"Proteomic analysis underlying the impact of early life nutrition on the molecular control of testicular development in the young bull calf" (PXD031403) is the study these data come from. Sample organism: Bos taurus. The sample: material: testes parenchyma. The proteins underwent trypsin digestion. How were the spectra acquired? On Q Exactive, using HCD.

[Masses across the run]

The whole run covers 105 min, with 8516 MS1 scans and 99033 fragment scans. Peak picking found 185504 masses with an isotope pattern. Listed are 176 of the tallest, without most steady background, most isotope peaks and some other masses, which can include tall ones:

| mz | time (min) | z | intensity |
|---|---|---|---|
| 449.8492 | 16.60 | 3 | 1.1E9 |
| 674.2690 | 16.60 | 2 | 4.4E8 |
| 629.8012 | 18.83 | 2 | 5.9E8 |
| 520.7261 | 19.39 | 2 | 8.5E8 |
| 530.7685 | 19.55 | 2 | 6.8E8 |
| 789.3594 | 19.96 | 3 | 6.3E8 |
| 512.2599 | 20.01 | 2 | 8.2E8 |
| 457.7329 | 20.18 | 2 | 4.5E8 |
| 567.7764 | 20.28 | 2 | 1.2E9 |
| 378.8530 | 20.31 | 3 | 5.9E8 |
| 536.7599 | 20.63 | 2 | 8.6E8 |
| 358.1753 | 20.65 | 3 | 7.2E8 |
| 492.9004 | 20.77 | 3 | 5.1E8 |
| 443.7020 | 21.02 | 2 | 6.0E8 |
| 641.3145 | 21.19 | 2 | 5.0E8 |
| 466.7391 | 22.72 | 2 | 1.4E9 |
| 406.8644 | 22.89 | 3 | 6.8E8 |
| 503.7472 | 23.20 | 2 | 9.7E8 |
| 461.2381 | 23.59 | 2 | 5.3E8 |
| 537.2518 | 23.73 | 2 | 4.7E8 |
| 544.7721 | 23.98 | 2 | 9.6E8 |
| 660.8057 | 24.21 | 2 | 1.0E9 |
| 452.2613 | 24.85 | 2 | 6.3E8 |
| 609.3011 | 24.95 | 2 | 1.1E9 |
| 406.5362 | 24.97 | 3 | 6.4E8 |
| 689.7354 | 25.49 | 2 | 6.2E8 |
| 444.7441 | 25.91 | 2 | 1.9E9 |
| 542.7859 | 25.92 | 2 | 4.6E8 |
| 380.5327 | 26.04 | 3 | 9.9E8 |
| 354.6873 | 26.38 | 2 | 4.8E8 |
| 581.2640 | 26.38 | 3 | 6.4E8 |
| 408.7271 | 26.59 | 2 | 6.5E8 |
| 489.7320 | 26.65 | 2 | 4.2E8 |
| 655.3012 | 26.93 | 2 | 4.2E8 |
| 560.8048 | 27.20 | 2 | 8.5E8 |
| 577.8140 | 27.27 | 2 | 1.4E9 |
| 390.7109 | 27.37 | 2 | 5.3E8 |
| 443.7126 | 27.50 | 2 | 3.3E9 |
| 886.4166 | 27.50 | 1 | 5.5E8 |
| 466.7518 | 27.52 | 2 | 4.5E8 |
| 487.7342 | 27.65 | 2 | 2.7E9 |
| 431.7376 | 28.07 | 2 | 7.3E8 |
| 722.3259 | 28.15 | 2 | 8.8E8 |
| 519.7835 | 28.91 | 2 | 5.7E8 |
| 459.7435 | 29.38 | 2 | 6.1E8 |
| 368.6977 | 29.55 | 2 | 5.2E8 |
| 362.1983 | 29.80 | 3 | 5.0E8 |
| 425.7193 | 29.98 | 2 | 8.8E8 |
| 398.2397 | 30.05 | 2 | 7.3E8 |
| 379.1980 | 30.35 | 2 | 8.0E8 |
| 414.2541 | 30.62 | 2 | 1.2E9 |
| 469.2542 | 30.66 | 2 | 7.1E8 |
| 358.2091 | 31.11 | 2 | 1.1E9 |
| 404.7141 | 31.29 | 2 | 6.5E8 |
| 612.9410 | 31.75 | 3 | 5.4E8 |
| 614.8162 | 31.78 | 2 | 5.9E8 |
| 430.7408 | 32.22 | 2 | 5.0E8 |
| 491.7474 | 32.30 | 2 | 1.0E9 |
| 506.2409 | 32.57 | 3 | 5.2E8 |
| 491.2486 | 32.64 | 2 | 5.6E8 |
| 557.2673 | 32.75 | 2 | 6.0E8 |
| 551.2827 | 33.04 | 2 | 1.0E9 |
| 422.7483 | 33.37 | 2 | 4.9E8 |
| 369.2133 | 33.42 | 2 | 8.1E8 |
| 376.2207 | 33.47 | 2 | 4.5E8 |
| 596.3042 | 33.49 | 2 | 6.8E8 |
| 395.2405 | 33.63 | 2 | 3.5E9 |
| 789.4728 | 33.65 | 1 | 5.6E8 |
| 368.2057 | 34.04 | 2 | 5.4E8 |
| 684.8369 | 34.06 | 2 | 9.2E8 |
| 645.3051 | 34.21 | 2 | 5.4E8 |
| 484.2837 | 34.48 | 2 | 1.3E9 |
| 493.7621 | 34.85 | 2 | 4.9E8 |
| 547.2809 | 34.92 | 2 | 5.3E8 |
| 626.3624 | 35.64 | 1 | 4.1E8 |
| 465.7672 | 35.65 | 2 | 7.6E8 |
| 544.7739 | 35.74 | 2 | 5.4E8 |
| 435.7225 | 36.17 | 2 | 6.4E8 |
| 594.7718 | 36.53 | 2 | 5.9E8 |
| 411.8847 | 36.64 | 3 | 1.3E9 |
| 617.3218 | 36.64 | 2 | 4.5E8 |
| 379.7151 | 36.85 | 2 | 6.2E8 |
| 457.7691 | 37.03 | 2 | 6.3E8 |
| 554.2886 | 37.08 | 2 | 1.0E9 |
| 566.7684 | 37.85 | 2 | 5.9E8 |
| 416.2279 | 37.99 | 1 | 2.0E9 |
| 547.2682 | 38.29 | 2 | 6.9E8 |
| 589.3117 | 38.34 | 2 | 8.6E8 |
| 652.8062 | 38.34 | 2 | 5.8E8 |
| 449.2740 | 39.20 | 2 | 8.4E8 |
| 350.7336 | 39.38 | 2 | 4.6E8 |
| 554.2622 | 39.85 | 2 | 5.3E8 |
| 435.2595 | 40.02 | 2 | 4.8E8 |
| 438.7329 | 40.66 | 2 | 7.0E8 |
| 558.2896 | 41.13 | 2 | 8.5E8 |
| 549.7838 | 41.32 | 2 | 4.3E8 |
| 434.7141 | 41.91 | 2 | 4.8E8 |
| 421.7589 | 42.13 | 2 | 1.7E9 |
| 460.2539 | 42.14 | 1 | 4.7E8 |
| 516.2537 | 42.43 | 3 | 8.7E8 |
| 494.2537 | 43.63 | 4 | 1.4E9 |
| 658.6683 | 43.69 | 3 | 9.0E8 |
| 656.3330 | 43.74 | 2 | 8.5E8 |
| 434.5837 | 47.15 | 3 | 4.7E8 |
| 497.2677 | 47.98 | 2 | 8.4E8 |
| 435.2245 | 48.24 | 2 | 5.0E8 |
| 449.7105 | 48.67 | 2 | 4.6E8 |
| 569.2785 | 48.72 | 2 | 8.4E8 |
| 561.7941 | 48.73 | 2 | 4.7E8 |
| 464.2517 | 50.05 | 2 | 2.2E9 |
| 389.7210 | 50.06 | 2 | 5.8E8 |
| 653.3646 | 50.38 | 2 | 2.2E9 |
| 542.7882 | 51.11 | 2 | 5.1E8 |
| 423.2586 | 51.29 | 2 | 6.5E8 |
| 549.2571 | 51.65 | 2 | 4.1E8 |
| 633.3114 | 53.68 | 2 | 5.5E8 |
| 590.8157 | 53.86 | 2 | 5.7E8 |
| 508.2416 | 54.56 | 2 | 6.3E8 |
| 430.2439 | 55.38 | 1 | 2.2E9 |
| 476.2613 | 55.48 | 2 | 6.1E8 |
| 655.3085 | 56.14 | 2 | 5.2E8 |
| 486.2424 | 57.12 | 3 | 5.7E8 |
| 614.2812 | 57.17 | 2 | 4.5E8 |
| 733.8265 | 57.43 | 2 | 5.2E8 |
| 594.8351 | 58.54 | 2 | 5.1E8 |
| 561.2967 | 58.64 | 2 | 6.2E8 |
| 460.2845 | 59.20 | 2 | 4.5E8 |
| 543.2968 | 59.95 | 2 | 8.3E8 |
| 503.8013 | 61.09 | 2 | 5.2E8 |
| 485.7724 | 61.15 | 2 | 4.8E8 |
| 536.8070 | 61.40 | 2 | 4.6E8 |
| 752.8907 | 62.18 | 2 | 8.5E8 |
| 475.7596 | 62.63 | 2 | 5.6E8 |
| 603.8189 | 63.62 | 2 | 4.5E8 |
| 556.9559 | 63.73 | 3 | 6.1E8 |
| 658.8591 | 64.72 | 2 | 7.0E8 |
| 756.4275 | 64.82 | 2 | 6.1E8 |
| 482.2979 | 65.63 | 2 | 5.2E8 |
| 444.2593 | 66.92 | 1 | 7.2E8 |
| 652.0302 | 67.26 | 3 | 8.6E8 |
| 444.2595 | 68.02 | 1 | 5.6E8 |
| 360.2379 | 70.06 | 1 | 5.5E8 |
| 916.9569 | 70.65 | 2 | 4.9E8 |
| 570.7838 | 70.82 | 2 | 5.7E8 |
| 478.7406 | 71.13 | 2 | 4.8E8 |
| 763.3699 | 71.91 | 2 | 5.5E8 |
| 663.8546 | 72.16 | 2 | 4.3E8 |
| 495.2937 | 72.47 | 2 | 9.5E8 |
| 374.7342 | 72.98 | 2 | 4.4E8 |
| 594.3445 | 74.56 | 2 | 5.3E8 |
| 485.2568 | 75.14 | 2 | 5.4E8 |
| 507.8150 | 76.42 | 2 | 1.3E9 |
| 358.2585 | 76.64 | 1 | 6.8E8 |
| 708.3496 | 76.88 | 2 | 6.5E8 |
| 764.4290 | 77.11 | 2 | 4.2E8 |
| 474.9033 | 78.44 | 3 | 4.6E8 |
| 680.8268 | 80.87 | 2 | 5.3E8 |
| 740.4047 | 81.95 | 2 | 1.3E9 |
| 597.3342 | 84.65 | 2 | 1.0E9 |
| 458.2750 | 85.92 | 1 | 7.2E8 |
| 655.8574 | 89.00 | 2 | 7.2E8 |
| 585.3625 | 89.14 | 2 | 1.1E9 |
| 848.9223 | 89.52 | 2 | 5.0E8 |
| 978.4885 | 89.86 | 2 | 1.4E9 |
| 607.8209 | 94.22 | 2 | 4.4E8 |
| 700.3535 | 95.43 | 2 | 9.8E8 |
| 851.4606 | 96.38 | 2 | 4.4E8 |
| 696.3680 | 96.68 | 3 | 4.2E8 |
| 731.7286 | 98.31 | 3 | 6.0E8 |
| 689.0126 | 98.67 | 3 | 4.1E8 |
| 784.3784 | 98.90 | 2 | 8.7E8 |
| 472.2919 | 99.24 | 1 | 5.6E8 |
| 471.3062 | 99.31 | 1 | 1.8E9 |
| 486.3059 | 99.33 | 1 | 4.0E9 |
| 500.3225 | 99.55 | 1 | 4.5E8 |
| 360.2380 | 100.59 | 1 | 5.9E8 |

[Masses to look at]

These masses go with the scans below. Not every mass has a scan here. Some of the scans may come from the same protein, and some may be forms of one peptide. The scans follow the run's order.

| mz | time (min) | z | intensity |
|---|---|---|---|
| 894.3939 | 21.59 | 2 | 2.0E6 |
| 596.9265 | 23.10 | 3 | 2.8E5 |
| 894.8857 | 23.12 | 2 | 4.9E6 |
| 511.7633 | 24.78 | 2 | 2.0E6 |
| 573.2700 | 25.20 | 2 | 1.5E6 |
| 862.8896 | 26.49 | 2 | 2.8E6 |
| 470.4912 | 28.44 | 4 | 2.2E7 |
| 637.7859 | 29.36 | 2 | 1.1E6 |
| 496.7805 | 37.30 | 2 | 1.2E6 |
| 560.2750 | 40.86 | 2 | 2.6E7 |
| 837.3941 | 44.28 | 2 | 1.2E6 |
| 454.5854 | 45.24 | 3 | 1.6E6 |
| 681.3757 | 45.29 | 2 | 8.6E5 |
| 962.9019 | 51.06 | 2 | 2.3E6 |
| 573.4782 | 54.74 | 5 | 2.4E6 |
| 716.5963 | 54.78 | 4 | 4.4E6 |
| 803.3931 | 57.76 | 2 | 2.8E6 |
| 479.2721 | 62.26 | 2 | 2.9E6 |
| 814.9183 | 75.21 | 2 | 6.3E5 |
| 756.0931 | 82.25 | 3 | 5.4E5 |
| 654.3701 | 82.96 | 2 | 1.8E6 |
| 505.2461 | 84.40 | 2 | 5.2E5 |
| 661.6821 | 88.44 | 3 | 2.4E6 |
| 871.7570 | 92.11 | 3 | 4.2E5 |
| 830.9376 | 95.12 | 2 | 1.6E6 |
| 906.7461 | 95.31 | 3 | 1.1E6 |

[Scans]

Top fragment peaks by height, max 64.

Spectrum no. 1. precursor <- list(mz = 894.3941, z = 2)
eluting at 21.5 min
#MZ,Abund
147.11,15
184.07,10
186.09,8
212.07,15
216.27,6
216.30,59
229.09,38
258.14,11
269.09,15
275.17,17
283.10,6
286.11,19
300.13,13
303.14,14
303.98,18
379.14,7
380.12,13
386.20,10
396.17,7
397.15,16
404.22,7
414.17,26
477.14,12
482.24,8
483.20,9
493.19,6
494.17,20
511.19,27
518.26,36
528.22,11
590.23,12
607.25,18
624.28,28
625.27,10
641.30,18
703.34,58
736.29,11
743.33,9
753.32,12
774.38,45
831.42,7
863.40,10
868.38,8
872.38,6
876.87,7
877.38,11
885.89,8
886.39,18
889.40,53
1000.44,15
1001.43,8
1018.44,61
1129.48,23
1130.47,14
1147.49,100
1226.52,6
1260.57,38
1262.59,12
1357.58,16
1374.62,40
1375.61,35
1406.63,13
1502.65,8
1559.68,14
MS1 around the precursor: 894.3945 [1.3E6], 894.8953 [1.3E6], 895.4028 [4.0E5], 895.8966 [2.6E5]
Peak labels: 147.11 [y1], 275.17 [y2], 404.22 [y3], 518.26 [y4], 703.34 [y6], 774.38 [y7], 889.40 [y8], 1018.44 [y9], 1147.49 [y10], 1260.57 [y11], 1374.62 [y12], 1502.65 [y13], 1559.68 [y14], 229.09 [b2], 286.11 [b3], 414.17 [b4], 528.22 [b5], 641.30 [b6], 258.14 [y2-NH3], 386.20 [y3-H2O], 872.38 [y8-NH3], 1000.44 [y9-H2O], 1001.43 [y9-NH3], 1129.48 [y10-H2O], 1130.47 [y10-NH3], 1357.58 [y12-NH3], 743.33 [y13-NH3++], 212.07 [b2-NH3], 269.09 [b3-NH3], 396.17 [b4-H2O], 397.15 [b4-NH3], 511.19 [b5-NH3], 624.28 [b6-NH3], 753.32 [b7-NH3], 885.89 [prec-NH3++], 186.09 [GQ internal], 300.13 [NGQ internal]
Possible sequences:
  NNGQNLEEDAGQNEQK - confident
Source protein: GrpE protein homolog 1, mitochondrial (GRPEL1, Q3SZC1)

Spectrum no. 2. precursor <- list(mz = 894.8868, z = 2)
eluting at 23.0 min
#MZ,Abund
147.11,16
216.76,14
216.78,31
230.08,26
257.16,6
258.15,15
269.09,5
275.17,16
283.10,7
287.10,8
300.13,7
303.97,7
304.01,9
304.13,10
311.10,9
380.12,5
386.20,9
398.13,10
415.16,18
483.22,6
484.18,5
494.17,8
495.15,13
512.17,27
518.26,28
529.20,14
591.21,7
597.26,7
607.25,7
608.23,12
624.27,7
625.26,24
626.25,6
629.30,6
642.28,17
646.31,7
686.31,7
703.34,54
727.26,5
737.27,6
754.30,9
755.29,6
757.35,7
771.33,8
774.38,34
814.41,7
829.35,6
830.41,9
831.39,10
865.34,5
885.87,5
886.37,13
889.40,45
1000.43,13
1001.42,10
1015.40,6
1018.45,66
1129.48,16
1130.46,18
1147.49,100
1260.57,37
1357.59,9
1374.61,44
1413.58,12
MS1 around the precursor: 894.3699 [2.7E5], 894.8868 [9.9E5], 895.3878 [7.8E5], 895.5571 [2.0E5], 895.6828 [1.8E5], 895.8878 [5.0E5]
Against scan 1, the neutral mass is about 0.99 Da heavier. Recurring here: scan 1's y4, y6, y7, y8, y9, y10, y11 and y12. Shifted by that mass: scan 1's b2 to 230.08, b3 to 287.10, b4 to 415.16, b5 to 529.20, b6 to 642.28.
Peak labels: 147.11 [y1], 275.17 [y2], 518.26 [y4], 646.31 [y5], 703.34 [y6], 774.38 [y7], 889.40 [y8], 1018.45 [y9], 1147.49 [y10], 1260.57 [y11], 1374.61 [y12], 230.08 [b2], 287.10 [b3], 415.16 [b4], 529.20 [b5], 642.28 [b6], 771.33 [b7], 1015.40 [b9], 257.16 [y2-H2O], 258.15 [y2-NH3], 386.20 [y3-H2O], 686.31 [y6-NH3], 757.35 [y7-NH3], 1000.43 [y9-H2O], 1001.42 [y9-NH3], 1129.48 [y10-H2O], 1130.46 [y10-NH3], 1357.59 [y12-NH3], 829.35 [y15-NH3++], 269.09 [b3-H2O], 398.13 [b4-NH3], 512.17 [b5-NH3], 624.27 [b6-H2O], 625.26 [b6-NH3], 754.30 [b7-NH3], 886.37 [prec-NH3++], 300.13 [GQN internal]
Possible sequences:
  NN(deam)GQNLEEDAGQNEQK - probable
  N(deam)NGQNLEEDAGQNEQK - unlikely
Source protein: GrpE protein homolog 1, mitochondrial (GRPEL1, Q3SZC1)

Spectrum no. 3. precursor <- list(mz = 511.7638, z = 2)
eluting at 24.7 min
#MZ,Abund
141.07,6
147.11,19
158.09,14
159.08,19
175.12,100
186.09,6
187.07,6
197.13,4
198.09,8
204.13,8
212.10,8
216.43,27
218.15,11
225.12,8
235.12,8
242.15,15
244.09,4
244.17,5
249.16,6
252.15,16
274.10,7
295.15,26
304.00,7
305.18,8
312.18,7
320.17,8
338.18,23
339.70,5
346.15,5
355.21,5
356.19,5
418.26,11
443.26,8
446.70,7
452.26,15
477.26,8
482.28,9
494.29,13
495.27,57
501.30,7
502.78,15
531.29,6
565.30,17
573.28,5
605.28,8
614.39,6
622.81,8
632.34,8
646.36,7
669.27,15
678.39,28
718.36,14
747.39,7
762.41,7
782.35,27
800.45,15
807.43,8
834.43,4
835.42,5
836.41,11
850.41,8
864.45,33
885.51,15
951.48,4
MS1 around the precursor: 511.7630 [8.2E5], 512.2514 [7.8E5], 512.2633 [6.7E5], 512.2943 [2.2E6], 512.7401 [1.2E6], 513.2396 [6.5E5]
Peak labels: 147.11 [y1], 218.15 [y2], 418.26 [y4], 565.30 [y5], 678.39 [y6], 339.70 [y6++], 807.43 [y7], 864.45 [y8], 951.48 [y9], 159.08 [b2], 501.30 [y5-CH4SO], 614.39 [y6-CH4SO], 800.45 [y8-CH4SO], 141.07 [b2-H2O], 198.09 [b3-H2O], 274.10 [SGE internal]
Possible sequences:
  ASGELM(ox)TVAK - confident
Source protein: Glutamate--cysteine ligase (GCLC, A0A3Q1MN33)

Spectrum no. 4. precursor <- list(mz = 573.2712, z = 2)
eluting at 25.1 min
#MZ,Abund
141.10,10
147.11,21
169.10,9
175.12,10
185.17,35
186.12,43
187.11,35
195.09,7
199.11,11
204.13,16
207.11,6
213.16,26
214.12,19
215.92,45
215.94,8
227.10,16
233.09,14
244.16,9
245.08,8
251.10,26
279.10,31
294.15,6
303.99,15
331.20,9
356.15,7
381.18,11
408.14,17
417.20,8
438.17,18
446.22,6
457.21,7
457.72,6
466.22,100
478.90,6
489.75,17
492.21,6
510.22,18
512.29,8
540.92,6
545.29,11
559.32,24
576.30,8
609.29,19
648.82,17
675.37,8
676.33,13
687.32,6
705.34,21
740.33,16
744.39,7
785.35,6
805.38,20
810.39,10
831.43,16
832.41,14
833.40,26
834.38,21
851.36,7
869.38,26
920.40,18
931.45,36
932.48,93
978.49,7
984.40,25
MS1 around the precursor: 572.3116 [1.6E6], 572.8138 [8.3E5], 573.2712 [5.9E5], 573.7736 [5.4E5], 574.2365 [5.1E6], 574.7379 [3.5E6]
Peak labels: 147.11 [y1], 204.13 [y2], 576.30 [y6], 705.34 [y7], 834.38 [y8], 931.45 [y9], 466.22 [y9++], 186.12 [y2-H2O], 294.15 [b3-H2O], 187.11 [a2], 356.15 [PEE internal]
Possible sequences:
  DVPEETVGDGK - confident
Source protein: ATP-dependent RNA helicase (DDX18, F1N533)
Likely co-fragmented peptide: YDEMVESM(ox)K (2+, m/z 574.24): 279.10 [b2], 381.18 [y3], 408.14 [b3], 510.22 [y4], 609.29 [y5], 740.33 [y6], 984.40 [y8]

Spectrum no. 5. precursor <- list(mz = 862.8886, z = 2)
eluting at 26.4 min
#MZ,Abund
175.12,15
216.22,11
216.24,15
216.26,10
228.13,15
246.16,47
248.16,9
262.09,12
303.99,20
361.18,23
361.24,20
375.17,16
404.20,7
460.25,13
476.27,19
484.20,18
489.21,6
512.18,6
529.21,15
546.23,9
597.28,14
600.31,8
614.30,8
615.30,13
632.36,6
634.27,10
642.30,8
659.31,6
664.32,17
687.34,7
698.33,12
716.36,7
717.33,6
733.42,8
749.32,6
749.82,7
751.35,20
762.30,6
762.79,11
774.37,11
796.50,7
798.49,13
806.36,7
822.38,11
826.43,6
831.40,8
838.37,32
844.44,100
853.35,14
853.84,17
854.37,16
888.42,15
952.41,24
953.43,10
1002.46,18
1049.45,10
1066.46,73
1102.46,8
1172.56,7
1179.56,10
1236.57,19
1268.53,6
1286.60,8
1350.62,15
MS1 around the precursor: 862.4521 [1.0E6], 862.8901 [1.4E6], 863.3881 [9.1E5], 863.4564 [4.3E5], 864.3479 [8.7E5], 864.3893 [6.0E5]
Peak labels: 175.12 [y1], 246.16 [y2], 361.18 [y3], 460.25 [y4], 664.32 [y6], 751.35 [y7], 838.37 [y8], 952.41 [y9], 1066.46 [y10], 1179.56 [y11], 1236.57 [y12], 1350.62 [y13], 749.32 [y14++], 806.36 [y15++], 228.13 [b2], 375.17 [b3], 489.21 [b4], 546.23 [b5], 659.31 [b6], 600.31 [y6-CH4SO], 687.34 [y7-CH4SO], 888.42 [y9-CH4SO], 1002.46 [y10-CH4SO], 1049.45 [y10-NH3], 1286.60 [y13-CH4SO], 717.33 [y14-CH4SO++], 529.21 [b5-NH3], 642.30 [b6-NH3], 854.37 [prec-NH3++], 262.09 [NM(ox) internal], 749.82 [y14++ 13C]
Possible sequences:
  INM(ox)NGINNSSGM(ox)VDAR - confident
Source protein: Ubiquitin-conjugating enzyme E2 variant 2 (UBE2V2, Q3SZ43)

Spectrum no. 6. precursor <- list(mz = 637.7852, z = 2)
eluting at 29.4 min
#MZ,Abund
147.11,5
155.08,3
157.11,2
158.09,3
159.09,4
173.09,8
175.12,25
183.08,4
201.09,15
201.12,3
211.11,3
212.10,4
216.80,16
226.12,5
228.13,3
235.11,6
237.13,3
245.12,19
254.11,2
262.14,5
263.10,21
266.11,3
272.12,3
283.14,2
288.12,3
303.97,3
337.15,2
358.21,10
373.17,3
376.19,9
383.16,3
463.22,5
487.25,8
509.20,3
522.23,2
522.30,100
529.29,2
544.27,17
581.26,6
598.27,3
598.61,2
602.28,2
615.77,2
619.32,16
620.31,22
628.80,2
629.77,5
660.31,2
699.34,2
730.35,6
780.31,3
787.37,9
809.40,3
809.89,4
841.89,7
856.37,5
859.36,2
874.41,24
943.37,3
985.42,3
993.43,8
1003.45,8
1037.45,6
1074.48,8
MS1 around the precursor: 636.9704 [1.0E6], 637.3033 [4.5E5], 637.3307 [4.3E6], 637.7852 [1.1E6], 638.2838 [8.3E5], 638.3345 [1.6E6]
Peak labels: 147.11 [y1], 487.25 [y4], 544.27 [y5], 730.35 [y6], 787.37 [y7], 874.41 [y8], 1003.45 [y9], 1074.48 [y10], 201.09 [b2], 272.12 [b3], 373.17 [y3-NH3], 183.08 [b2-H2O], 254.11 [b3-H2O], 383.16 [b4-H2O], 173.09 [a2], 283.14 [GPQ internal], 288.12 [AES internal], 159.09 [immonium W]
Possible sequences:
  EAAESGWGPQDK - confident
Source protein: Zinc finger protein 579 (ZNF579, A0A3Q1MMH9)

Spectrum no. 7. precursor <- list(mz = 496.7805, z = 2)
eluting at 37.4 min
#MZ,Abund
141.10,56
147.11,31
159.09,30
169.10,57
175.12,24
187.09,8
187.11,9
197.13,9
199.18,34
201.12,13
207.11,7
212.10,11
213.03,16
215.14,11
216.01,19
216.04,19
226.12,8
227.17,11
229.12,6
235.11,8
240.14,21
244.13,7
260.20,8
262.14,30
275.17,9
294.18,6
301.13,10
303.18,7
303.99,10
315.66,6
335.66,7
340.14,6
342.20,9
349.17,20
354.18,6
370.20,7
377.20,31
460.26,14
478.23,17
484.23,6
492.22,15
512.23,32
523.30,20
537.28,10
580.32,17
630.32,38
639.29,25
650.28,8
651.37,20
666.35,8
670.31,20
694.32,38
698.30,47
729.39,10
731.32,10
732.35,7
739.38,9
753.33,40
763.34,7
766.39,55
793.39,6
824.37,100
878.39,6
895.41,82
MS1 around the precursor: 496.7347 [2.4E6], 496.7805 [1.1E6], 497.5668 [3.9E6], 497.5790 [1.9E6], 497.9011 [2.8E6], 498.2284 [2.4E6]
Peak labels: 175.12 [y1], 523.30 [y5], 580.32 [y6], 766.39 [y8], 227.17 [b2], 342.20 [b3], 199.18 [a2]
Possible sequences:
  LLDAGPGPPR - confident
Source protein: Anti-Muellerian hormone type-2 receptor (AMHR2, E1BHR7)
Likely co-fragmented peptide: HYGPGWVSM(ox)ANAGK (3+, m/z 497.57): 147.11 [y1], 275.17 [y3], 301.13 [b2], 512.23 [b5], 694.32 [y7], 698.30 [b6], 793.39 [y8]

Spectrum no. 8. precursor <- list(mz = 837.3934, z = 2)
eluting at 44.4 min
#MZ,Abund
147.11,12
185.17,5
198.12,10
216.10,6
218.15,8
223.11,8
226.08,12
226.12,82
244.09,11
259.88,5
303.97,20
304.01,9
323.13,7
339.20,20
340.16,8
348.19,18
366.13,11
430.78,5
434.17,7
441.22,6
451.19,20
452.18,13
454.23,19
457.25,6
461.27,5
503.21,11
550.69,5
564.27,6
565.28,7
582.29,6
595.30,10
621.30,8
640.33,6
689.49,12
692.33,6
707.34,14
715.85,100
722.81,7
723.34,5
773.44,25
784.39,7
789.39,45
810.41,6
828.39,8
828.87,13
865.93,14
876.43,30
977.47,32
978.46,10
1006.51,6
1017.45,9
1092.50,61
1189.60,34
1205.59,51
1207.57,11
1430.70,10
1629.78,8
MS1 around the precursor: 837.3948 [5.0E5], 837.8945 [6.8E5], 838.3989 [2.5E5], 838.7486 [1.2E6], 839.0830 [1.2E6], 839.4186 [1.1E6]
Peak labels: 147.11 [y1], 348.19 [y4], 461.27 [y5], 621.30 [y6], 692.33 [y7], 789.39 [y8], 876.43 [y9], 977.47 [y10], 1092.50 [y11], 1205.59 [y12], 1430.70 [y14], 715.85 [y14++], 244.09 [b2], 582.29 [b5], 707.34 [y14-NH3++], 226.08 [b2-H2O], 323.13 [b3-H2O], 451.19 [b4-H2O], 452.18 [b4-NH3], 564.27 [b5-H2O], 216.10 [a2], 828.39 [prec-H2O++], 828.87 [prec-NH3++], 198.12 [PQ-CO internal], 226.12 [PQ internal], 339.20 [PQL internal], 340.16 [NPQ internal], 454.23 [PQLD internal]
Possible sequences:
  ENPQLDTSPAC(cam)LGGSK - confident
Source protein: BolA-like protein 1 (BOLA1, Q3T138)

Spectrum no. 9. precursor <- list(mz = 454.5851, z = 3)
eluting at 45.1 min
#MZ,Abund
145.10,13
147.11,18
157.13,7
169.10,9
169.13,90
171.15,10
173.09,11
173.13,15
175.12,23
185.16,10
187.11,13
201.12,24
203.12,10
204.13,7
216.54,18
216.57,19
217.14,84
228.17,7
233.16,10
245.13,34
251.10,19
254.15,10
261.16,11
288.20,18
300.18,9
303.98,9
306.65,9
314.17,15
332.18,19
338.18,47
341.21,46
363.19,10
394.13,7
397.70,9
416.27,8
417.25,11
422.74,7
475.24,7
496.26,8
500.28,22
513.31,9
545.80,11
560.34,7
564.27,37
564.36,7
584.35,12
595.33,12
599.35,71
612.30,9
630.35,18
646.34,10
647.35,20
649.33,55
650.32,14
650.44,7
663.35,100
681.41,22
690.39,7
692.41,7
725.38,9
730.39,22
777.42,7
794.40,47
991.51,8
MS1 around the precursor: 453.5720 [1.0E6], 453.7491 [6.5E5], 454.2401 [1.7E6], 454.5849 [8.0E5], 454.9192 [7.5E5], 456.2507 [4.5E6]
Peak labels: 175.12 [y1], 338.18 [y2], 649.33 [y5], 777.42 [y6], 991.51 [y8], 496.26 [y8++], 545.80 [y9++], 595.33 [y10++], 173.09 [b2], 254.15 [b3-H2O], 145.10 [a2]
Possible sequences:
  ATVVDVKPVDYR - confident
Source protein: Replication protein A subunit (RPA1, Q0VCV0)

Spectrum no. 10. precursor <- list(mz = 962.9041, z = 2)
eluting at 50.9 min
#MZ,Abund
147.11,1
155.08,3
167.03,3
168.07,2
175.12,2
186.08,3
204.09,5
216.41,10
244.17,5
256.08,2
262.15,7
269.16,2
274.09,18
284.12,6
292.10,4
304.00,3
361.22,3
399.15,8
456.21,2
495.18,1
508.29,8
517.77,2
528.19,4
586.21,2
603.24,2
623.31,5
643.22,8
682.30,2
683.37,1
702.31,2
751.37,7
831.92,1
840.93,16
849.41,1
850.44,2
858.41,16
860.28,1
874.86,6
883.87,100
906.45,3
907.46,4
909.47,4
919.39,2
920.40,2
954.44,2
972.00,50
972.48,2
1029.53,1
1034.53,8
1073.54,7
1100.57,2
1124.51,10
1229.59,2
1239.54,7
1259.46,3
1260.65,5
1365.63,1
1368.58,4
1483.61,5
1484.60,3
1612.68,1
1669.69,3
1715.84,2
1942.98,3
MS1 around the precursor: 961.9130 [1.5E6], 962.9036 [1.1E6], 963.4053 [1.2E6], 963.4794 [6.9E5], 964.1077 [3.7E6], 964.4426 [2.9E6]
Peak labels: 175.12 [y1], 262.15 [y2], 361.22 [y3], 508.29 [y4], 623.31 [y5], 751.37 [y6], 850.44 [y7], 907.46 [y8], 1124.51 [y10], 1239.54 [y11], 1368.58 [y12], 1483.61 [y13], 883.87 [y16++], 919.39 [y17++], 874.86 [y16-H2O++], 155.08 [PG internal], 284.12 [PGE internal], 399.15 [PGED internal], 528.19 [PGEDE internal], 643.22 [PGEDED internal]
Possible sequences:
  SAPGEDEDC(cam)GGVQDFVSR - confident
Source protein: Sortilin (SORT1, A0A3Q1MFM8)

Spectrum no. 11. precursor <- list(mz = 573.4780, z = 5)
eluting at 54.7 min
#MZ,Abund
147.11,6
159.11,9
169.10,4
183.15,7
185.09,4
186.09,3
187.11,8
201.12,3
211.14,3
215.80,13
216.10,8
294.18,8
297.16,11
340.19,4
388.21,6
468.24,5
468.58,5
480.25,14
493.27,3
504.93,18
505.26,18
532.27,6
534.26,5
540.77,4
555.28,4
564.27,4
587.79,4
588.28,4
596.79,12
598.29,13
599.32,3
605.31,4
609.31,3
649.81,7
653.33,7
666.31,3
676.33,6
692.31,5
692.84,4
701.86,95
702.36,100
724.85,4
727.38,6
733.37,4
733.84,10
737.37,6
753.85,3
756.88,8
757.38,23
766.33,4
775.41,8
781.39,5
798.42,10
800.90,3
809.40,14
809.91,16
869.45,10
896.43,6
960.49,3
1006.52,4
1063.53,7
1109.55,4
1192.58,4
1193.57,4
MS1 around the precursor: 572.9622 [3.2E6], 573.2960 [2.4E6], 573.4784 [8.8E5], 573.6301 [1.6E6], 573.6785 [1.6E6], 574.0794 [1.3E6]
Peak labels: 147.11 [y1], 609.31 [y5], 781.39 [y7], 896.43 [y8], 505.26 [y9++], 540.77 [y10++], 598.29 [y11++], 676.33 [y13++], 733.84 [y14++], 564.27 [b10++], 649.81 [b12++], 532.27 [y10-NH3++], 724.85 [y14-H2O++], 1109.55 [b10-H2O], 555.28 [b10-H2O++]
Possible sequences:
  YSVLQQHAEANGVDGVDALDTASHTHK - probable
Source protein: Sortilin (SORT1, A0A3Q1MFM8)

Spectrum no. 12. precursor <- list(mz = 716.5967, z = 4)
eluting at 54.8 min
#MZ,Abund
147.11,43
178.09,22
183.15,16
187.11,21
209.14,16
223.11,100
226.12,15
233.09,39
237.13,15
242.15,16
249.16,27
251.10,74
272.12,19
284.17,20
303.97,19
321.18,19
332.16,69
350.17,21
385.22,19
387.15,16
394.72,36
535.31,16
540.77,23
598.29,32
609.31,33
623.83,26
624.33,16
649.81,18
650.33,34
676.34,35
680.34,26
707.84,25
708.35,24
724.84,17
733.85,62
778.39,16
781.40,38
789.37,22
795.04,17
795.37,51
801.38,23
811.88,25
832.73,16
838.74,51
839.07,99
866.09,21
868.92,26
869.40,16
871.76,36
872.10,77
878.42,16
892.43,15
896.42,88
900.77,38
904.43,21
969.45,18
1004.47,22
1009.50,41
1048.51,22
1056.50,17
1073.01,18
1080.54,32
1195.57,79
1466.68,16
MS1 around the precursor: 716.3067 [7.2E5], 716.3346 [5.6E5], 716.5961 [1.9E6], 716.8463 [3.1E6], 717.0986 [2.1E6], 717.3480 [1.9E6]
Same neutral mass as scan 11, at another charge and at about the same time. Shared peaks include scan 11's y1, y5, y7, y8, y10++, y11++, y13++ and y14++.
Peak labels: 147.11 [y1], 284.17 [y2], 385.22 [y3], 609.31 [y5], 680.34 [y6], 781.40 [y7], 896.42 [y8], 1009.50 [y9], 1080.54 [y10], 540.77 [y10++], 1195.57 [y11], 598.29 [y11++], 676.34 [y13++], 1466.68 [y14], 733.85 [y14++], 811.88 [y16++], 868.92 [y17++], 904.43 [y18++], 1004.47 [y20++], 1073.01 [y21++], 838.74 [y24+++], 871.76 [y25+++], 900.77 [y26+++], 251.10 [b2], 350.17 [b3], 1056.50 [b9], 649.81 [b12++], 878.42 [y8-H2O], 724.84 [y14-H2O++], 233.09 [b2-H2O], 332.16 [b3-H2O], 223.11 [a2], 187.11 [SV internal], 242.15 [LQ internal], 272.12 [AEA internal], 387.15 [DGVD internal], 839.07 [y24+++ 13C], 872.10 [y25+++ 13C]
Possible sequences:
  YSVLQQHAEANGVDGVDALDTASHTHK - confident
Source protein: Sortilin (SORT1, A0A3Q1MFM8)

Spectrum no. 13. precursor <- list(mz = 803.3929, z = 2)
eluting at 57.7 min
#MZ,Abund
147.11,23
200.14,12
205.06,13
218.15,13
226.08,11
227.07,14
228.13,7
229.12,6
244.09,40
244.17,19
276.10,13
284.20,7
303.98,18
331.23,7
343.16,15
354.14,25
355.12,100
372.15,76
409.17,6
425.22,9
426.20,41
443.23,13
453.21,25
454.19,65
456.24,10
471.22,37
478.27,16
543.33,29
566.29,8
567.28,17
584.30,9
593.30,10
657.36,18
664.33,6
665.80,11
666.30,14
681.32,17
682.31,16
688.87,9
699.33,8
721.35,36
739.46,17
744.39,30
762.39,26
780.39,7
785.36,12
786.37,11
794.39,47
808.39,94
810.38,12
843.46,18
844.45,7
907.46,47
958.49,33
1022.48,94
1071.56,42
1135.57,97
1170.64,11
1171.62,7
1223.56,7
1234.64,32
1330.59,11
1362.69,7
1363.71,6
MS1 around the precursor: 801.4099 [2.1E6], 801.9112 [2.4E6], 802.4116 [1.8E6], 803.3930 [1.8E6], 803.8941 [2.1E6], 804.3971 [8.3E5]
Peak labels: 147.11 [y1], 218.15 [y2], 331.23 [y3], 478.27 [y4], 593.30 [y5], 721.35 [y7], 808.39 [y8], 907.46 [y9], 1022.48 [y10], 1135.57 [y11], 1234.64 [y12], 1362.69 [y13], 244.09 [b2], 372.15 [b3], 471.22 [b4], 584.30 [b5], 699.33 [b6], 200.14 [y2-H2O], 657.36 [y7-CH4SO], 744.39 [y8-CH4SO], 843.46 [y9-CH4SO], 958.49 [y10-CH4SO], 1071.56 [y11-CH4SO], 1170.64 [y12-CH4SO], 226.08 [b2-H2O], 227.07 [b2-NH3], 354.14 [b3-H2O], 355.12 [b3-NH3], 453.21 [b4-H2O], 454.19 [b4-NH3], 566.29 [b5-H2O], 567.28 [b5-NH3], 681.32 [b6-H2O], 682.31 [b6-NH3], 780.39 [b7-H2O], 443.23 [a4], 794.39 [prec-H2O++], 228.13 [QV internal], 229.12 [LD internal], 343.16 [DQV internal], 456.24 [DQVL internal]
Possible sequences:
  QDQVLDVSGADM(ox)LAK - confident
Source protein: Monoacylglycerol lipase ABHD6 (ABHD6, Q1LZ86)

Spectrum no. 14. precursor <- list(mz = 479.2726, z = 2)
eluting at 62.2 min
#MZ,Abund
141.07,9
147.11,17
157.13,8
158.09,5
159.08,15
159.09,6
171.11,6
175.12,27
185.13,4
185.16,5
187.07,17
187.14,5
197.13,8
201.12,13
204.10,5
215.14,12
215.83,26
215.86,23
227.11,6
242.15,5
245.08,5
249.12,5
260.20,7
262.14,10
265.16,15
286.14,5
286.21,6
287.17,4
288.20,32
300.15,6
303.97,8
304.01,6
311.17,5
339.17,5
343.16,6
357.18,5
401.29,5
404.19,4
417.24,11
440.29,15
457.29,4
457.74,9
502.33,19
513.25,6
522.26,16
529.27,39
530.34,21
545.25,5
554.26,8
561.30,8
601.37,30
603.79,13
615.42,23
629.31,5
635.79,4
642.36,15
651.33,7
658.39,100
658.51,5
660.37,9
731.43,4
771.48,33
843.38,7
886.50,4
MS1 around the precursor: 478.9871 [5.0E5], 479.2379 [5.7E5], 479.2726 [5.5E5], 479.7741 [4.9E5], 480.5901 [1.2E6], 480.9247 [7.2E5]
Peak labels: 175.12 [y1], 288.20 [y2], 417.24 [y3], 601.37 [y5], 658.39 [y6], 886.50 [y8], 187.07 [b2], 300.15 [b3], 357.18 [b4], 158.09 [y1-NH3], 339.17 [b4-H2O], 159.08 [a2], 242.15 [LGA internal], 286.14 [DLG internal]
Possible sequences:
  ADLGALELR - confident
Source protein: Sortilin (SORT1, A0A3Q1MFM8)

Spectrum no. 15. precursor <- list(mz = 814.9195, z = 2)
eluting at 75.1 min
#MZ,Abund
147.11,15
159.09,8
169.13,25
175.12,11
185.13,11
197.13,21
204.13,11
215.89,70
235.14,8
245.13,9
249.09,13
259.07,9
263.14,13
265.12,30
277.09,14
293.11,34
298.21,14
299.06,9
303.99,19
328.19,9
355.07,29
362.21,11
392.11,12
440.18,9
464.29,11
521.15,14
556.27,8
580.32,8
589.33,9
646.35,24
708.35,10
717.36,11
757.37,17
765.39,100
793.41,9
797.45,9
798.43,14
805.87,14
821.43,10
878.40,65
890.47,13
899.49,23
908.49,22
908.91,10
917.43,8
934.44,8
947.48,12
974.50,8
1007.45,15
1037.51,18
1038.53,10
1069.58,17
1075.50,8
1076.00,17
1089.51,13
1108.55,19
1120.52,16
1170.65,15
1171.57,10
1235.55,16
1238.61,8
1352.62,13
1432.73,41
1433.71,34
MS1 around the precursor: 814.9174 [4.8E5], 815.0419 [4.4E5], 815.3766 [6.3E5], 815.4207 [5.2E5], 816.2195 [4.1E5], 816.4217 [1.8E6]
Peak labels: 147.11 [y1], 204.13 [y2], 974.50 [y9], 1089.51 [y10], 1432.73 [y13], 765.39 [y14++], 197.13 [b2], 1171.57 [y11-NH3], 708.35 [y13-NH3++], 169.13 [a2], 328.19 [VDL internal]
Possible sequences:
  VPPFVDLNVNTNDGK - probable
Source protein: ATP-dependent RNA helicase (DDX18, F1N533)
Likely co-fragmented peptide: M(ox)EDEAESLEDLGFK (2+, m/z 814.85): 277.09 [b2], 392.11 [b3], 464.29 [y4], 521.15 [b4], 1037.51 [y9], 1108.55 [y10], 1352.62 [y12]

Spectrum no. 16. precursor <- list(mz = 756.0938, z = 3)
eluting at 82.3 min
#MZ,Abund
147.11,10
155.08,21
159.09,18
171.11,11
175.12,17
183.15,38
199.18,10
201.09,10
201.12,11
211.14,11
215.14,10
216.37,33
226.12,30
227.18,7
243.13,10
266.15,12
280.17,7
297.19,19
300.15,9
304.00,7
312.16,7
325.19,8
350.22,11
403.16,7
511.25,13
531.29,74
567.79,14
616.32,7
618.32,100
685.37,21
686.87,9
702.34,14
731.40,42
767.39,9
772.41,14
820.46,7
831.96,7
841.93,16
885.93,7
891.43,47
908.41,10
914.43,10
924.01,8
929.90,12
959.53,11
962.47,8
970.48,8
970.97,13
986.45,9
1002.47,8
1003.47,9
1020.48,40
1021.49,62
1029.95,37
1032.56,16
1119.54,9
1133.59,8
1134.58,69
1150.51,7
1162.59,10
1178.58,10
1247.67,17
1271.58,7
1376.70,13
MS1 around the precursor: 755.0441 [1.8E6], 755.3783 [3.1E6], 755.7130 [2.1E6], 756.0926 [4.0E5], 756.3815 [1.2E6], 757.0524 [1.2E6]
Peak labels: 175.12 [y1], 350.22 [b3], 685.37 [b14-H2O++]
Possible sequences:
  LVHAALSEELAGPVHALAIQAR - possible
Source protein: BolA-like protein 1 (BOLA1, Q3T138), if the peptide is right
Likely co-fragmented peptide: GPAVGIDLGTTYSC(cam)VGVFQHGK (3+, m/z 755.04): 147.11 [y1], 155.08 [b2], 226.12 [b3], 325.19 [b4], 616.32 [y5], 772.41 [y7]

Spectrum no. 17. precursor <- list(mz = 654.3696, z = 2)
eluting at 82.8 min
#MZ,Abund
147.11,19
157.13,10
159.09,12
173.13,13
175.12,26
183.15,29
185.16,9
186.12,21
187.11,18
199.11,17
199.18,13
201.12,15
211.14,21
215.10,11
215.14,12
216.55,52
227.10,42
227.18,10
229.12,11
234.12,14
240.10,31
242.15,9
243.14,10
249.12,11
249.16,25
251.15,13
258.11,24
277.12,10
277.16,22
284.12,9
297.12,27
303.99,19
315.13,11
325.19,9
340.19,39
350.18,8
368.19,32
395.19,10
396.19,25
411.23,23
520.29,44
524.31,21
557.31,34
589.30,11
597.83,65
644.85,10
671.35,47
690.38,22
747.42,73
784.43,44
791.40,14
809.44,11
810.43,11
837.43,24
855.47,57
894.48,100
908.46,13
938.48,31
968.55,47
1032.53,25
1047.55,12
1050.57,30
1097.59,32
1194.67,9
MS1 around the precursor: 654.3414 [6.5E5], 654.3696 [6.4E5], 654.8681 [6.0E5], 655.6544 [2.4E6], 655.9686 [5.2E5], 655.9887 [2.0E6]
Peak labels: 175.12 [y1], 557.31 [y5], 671.35 [y6], 784.43 [y7], 855.47 [y8], 968.55 [y9], 1097.59 [y10], 1194.67 [y11], 597.83 [y11++], 211.14 [b2], 340.19 [b3], 524.31 [b5], 183.15 [a2], 325.19 [INP internal], 411.23 [PELA internal]
Possible sequences:
  IPELAINPLGDR - confident
Source protein: Calcineurin B homologous protein 1 (CHP1, Q3SYS6)
Likely co-fragmented peptide: EQGVFGGIPTFR (2+, m/z 654.34): 258.11 [b2], 315.13 [b3], 520.29 [y4], 747.42 [y7], 894.48 [y8]

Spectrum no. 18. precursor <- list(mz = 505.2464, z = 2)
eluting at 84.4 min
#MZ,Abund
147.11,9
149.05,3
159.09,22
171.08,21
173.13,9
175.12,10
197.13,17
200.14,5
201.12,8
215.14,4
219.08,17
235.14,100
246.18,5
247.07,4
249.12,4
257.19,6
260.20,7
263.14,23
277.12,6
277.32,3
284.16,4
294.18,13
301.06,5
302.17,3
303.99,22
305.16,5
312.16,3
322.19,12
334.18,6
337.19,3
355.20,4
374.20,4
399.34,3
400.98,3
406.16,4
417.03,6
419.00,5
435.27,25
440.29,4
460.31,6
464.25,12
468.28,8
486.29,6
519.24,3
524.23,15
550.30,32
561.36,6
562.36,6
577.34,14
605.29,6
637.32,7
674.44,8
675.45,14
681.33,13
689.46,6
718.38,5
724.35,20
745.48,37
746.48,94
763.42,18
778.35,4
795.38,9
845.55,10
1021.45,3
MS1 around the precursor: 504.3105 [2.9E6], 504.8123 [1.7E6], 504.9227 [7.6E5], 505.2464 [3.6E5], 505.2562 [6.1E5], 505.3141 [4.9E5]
Peak labels: 147.11 [y1], 246.18 [y2], 464.25 [y4], 577.34 [y5], 763.42 [y6], 247.07 [b2], 219.08 [a2], 159.09 [immonium W]
Possible sequences:
  DMWLSMVK - probable
Source protein: Monoacylglycerol lipase ABHD6 (ABHD6, Q1LZ86)
Likely co-fragmented peptide: AKFEELNMDLFR (3+, m/z 504.92): 175.12 [y1], 200.14 [b2], 322.19 [y2], 435.27 [y3], 550.30 [y4], 718.38 [b6], 795.38 [y6]

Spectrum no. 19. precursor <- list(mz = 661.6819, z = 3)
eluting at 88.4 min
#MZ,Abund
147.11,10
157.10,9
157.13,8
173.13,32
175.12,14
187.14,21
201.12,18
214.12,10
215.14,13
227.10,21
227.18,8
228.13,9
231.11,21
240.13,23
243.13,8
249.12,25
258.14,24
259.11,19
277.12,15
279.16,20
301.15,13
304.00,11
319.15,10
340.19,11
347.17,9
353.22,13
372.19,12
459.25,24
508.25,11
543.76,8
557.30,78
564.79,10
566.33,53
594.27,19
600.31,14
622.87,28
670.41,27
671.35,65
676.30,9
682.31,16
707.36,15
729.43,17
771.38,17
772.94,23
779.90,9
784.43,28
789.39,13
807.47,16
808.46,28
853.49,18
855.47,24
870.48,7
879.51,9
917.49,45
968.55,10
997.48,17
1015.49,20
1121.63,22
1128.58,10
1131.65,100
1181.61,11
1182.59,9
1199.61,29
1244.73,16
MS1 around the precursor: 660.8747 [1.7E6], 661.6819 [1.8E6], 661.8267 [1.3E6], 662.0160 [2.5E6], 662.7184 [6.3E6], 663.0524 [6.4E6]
Relative to scan 17, this peptide measures about 675.30 Da heavier. The peaks in common include scan 17's y1, y5, y6, y7, y8 and y9. Moved by the same mass: scan 17's b3 to 1015.49 (b8 here), b5 to 1199.61 (b10 here).
Peak labels: 175.12 [y1], 347.17 [y3], 557.30 [y5], 279.16 [y5++], 671.35 [y6], 784.43 [y7], 855.47 [y8], 968.55 [y9], 676.30 [b5], 789.39 [b6], 1015.49 [b8], 508.25 [b8++], 564.79 [b9++], 1199.61 [b10], 600.31 [b10++], 771.38 [b6-H2O], 997.48 [b8-H2O], 1182.59 [b10-NH3], 340.19 [IPE internal]
Possible sequences:
  EDFQRIPELAINPLGDR - probable
Source protein: Calcineurin B homologous protein 1 (CHP1, Q3SYS6)

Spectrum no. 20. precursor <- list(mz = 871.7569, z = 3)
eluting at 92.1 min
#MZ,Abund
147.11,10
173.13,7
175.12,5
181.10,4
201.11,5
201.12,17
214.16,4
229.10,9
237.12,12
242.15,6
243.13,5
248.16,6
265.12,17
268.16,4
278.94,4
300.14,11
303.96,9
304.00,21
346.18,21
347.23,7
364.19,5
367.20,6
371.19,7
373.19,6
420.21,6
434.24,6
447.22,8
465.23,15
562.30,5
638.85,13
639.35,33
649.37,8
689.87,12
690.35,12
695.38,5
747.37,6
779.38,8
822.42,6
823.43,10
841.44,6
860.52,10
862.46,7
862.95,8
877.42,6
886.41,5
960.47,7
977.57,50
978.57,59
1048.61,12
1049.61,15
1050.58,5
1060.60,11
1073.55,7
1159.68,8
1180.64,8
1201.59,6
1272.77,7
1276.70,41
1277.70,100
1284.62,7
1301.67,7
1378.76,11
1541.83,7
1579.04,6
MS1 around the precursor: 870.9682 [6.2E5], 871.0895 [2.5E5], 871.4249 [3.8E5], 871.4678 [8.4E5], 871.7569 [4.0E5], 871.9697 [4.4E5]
Peak labels: 147.11 [y1], 248.16 [y2], 434.24 [y3], 562.30 [y4], 822.42 [y6], 1284.62 [y10], 242.15 [b2], 841.44 [b8], 367.20 [b4-NH3], 695.38 [b7-H2O], 823.43 [b8-H2O], 214.16 [a2]
Possible sequences:
  QLAAVTEQPFQNGFEEM(ox)IQWTK picked at isotope +2 - likely
  QLAAVTEQPFQN(deam)GFEEM(ox)IQWTK picked at isotope +1 - unlikely
Source protein: Small ribosomal subunit protein mS31 (MRPS31, P82925)

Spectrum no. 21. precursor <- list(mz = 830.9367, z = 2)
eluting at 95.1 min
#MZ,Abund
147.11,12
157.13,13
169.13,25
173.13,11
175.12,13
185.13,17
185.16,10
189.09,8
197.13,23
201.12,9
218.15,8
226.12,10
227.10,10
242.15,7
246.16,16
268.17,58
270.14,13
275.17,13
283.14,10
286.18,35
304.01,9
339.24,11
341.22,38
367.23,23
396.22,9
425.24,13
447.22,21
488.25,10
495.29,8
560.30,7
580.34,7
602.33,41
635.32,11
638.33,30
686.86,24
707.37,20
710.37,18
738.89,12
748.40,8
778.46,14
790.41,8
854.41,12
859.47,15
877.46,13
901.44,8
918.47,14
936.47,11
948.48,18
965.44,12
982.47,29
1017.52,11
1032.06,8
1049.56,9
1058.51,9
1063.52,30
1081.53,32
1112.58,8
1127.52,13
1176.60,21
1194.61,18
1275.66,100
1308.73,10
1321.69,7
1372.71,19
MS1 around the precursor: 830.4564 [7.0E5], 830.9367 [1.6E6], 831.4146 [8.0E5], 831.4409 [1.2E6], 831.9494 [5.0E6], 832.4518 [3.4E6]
Peak labels: 147.11 [y1], 218.15 [y2], 275.17 [y3], 447.22 [y5], 560.30 [y6], 707.37 [y7], 854.41 [y8], 982.47 [y9], 1081.53 [y10], 1194.61 [y11], 710.37 [y13++], 185.13 [b2], 242.15 [b3], 580.34 [b6], 201.12 [y2-NH3], 790.41 [y8-CH4SO], 918.47 [y9-CH4SO], 965.44 [y9-NH3], 1063.52 [y10-H2O], 1176.60 [y11-H2O], 157.13 [a2], 226.12 [AGP internal], 283.14 [GPQ internal], 341.22 [QLV internal], 396.22 [GPQL internal], 488.25 [LVQM(ox) internal]
Possible sequences:
  LAGPQLVQM(ox)FIGDGAK - confident
Source protein: 26S proteasome regulatory subunit 6A (PSMC3, A0AAA9S9R4)
Likely co-fragmented peptide: ALTVPELTQQVFDAK (2+, m/z 830.45): 286.18 [b3], 936.47 [y8], 1049.56 [y9], 1275.66 [y11]

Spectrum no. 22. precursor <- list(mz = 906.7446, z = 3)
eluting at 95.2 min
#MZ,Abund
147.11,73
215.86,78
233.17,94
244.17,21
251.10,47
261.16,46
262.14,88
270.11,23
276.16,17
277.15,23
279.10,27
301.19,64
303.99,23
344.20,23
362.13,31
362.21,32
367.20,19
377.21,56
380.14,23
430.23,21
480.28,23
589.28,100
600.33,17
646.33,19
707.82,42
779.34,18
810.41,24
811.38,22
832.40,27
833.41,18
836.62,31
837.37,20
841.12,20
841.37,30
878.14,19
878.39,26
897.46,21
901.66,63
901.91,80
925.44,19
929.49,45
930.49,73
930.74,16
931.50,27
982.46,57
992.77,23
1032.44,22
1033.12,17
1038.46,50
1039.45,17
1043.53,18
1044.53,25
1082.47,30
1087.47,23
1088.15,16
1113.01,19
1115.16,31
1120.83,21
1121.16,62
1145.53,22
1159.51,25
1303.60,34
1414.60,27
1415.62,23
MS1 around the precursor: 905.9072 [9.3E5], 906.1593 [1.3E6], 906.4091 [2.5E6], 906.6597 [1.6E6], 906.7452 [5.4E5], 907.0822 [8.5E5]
Peak labels: 147.11 [y1], 367.20 [y3], 480.28 [y4], 377.21 [y6++], 810.41 [y7], 925.44 [y8], 982.46 [y9], 1145.53 [y10], 1414.60 [y13], 707.82 [y13++], 1113.01 [y20++], 279.10 [b2], 380.14 [b3], 1303.60 [b11], 362.13 [b3-H2O], 251.10 [a2], 270.11 [DPG internal]
Possible sequences:
  DYTIWLAHSTDPGDYGDGC(cam)ILGYK picked at isotope +1 - confident
Source protein: Sortilin (SORT1, A0A3Q1MFM8)

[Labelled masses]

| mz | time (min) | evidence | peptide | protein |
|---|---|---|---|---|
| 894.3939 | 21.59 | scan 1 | NNGQNLEEDAGQNEQK | GRPEL1 |
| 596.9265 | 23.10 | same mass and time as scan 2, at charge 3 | NN(deam)GQNLEEDAGQNEQK (site uncertain) | GRPEL1 |
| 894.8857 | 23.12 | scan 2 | NN(deam)GQNLEEDAGQNEQK (site uncertain) | GRPEL1 |
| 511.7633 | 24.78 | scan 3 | ASGELM(ox)TVAK | GCLC |
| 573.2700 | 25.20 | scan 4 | DVPEETVGDGK | DDX18 |
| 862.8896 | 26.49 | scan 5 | INM(ox)NGINNSSGM(ox)VDAR | UBE2V2 |
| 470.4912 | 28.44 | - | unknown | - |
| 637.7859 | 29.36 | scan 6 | EAAESGWGPQDK | ZNF579 |
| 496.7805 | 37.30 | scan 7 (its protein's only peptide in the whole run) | LLDAGPGPPR | AMHR2 (rests on one peptide) |
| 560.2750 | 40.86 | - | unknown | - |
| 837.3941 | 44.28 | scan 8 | ENPQLDTSPAC(cam)LGGSK | BOLA1 |
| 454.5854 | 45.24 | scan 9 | ATVVDVKPVDYR | RPA1 |
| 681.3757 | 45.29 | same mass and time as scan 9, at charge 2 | ATVVDVKPVDYR | RPA1 |
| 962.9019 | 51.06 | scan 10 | SAPGEDEDC(cam)GGVQDFVSR | SORT1 |
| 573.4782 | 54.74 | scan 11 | YSVLQQHAEANGVDGVDALDTASHTHK | SORT1 |
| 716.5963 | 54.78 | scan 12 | YSVLQQHAEANGVDGVDALDTASHTHK | SORT1 |
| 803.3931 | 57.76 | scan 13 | QDQVLDVSGADM(ox)LAK | ABHD6 |
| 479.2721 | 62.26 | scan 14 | ADLGALELR | SORT1 |
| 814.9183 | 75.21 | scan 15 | VPPFVDLNVNTNDGK | DDX18 |
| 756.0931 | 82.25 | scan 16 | LVHAALSEELAGPVHALAIQAR (uncertain) | BOLA1, if the peptide is right |
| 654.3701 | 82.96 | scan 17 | IPELAINPLGDR | CHP1 |
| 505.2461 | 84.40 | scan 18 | DMWLSMVK | ABHD6 |
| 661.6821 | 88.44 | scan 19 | EDFQRIPELAINPLGDR | CHP1 |
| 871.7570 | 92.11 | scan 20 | QLAAVTEQPFQNGFEEM(ox)IQWTK picked at isotope +2 (uncertain) | MRPS31 |
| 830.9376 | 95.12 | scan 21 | LAGPQLVQM(ox)FIGDGAK | PSMC3 |
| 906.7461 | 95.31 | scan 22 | DYTIWLAHSTDPGDYGDGC(cam)ILGYK picked at isotope +1 | SORT1 |

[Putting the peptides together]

- Scans 4 and 15: 2 peptides of ATP-dependent RNA helicase (DDX18, F1N533). These scans cover residues 42-52 and 707-721 of its 760 residues.
- Scans 10, 11, 12, 14 and 22: 4 peptides of Sortilin (SORT1, A0A3Q1MFM8). These scans cover residues 123-140, 324-332, 661-684 and 870-896 of its 909 residues.
- Scans 13 and 18: 2 peptides of Monoacylglycerol lipase ABHD6 (ABHD6, Q1LZ86). These scans cover residues 85-92 and 277-291 of its 337 residues.
- Scans 17 and 19: 2 peptides of Calcineurin B homologous protein 1 (CHP1, Q3SYS6). These scans cover residues 49-65 of its 195 residues.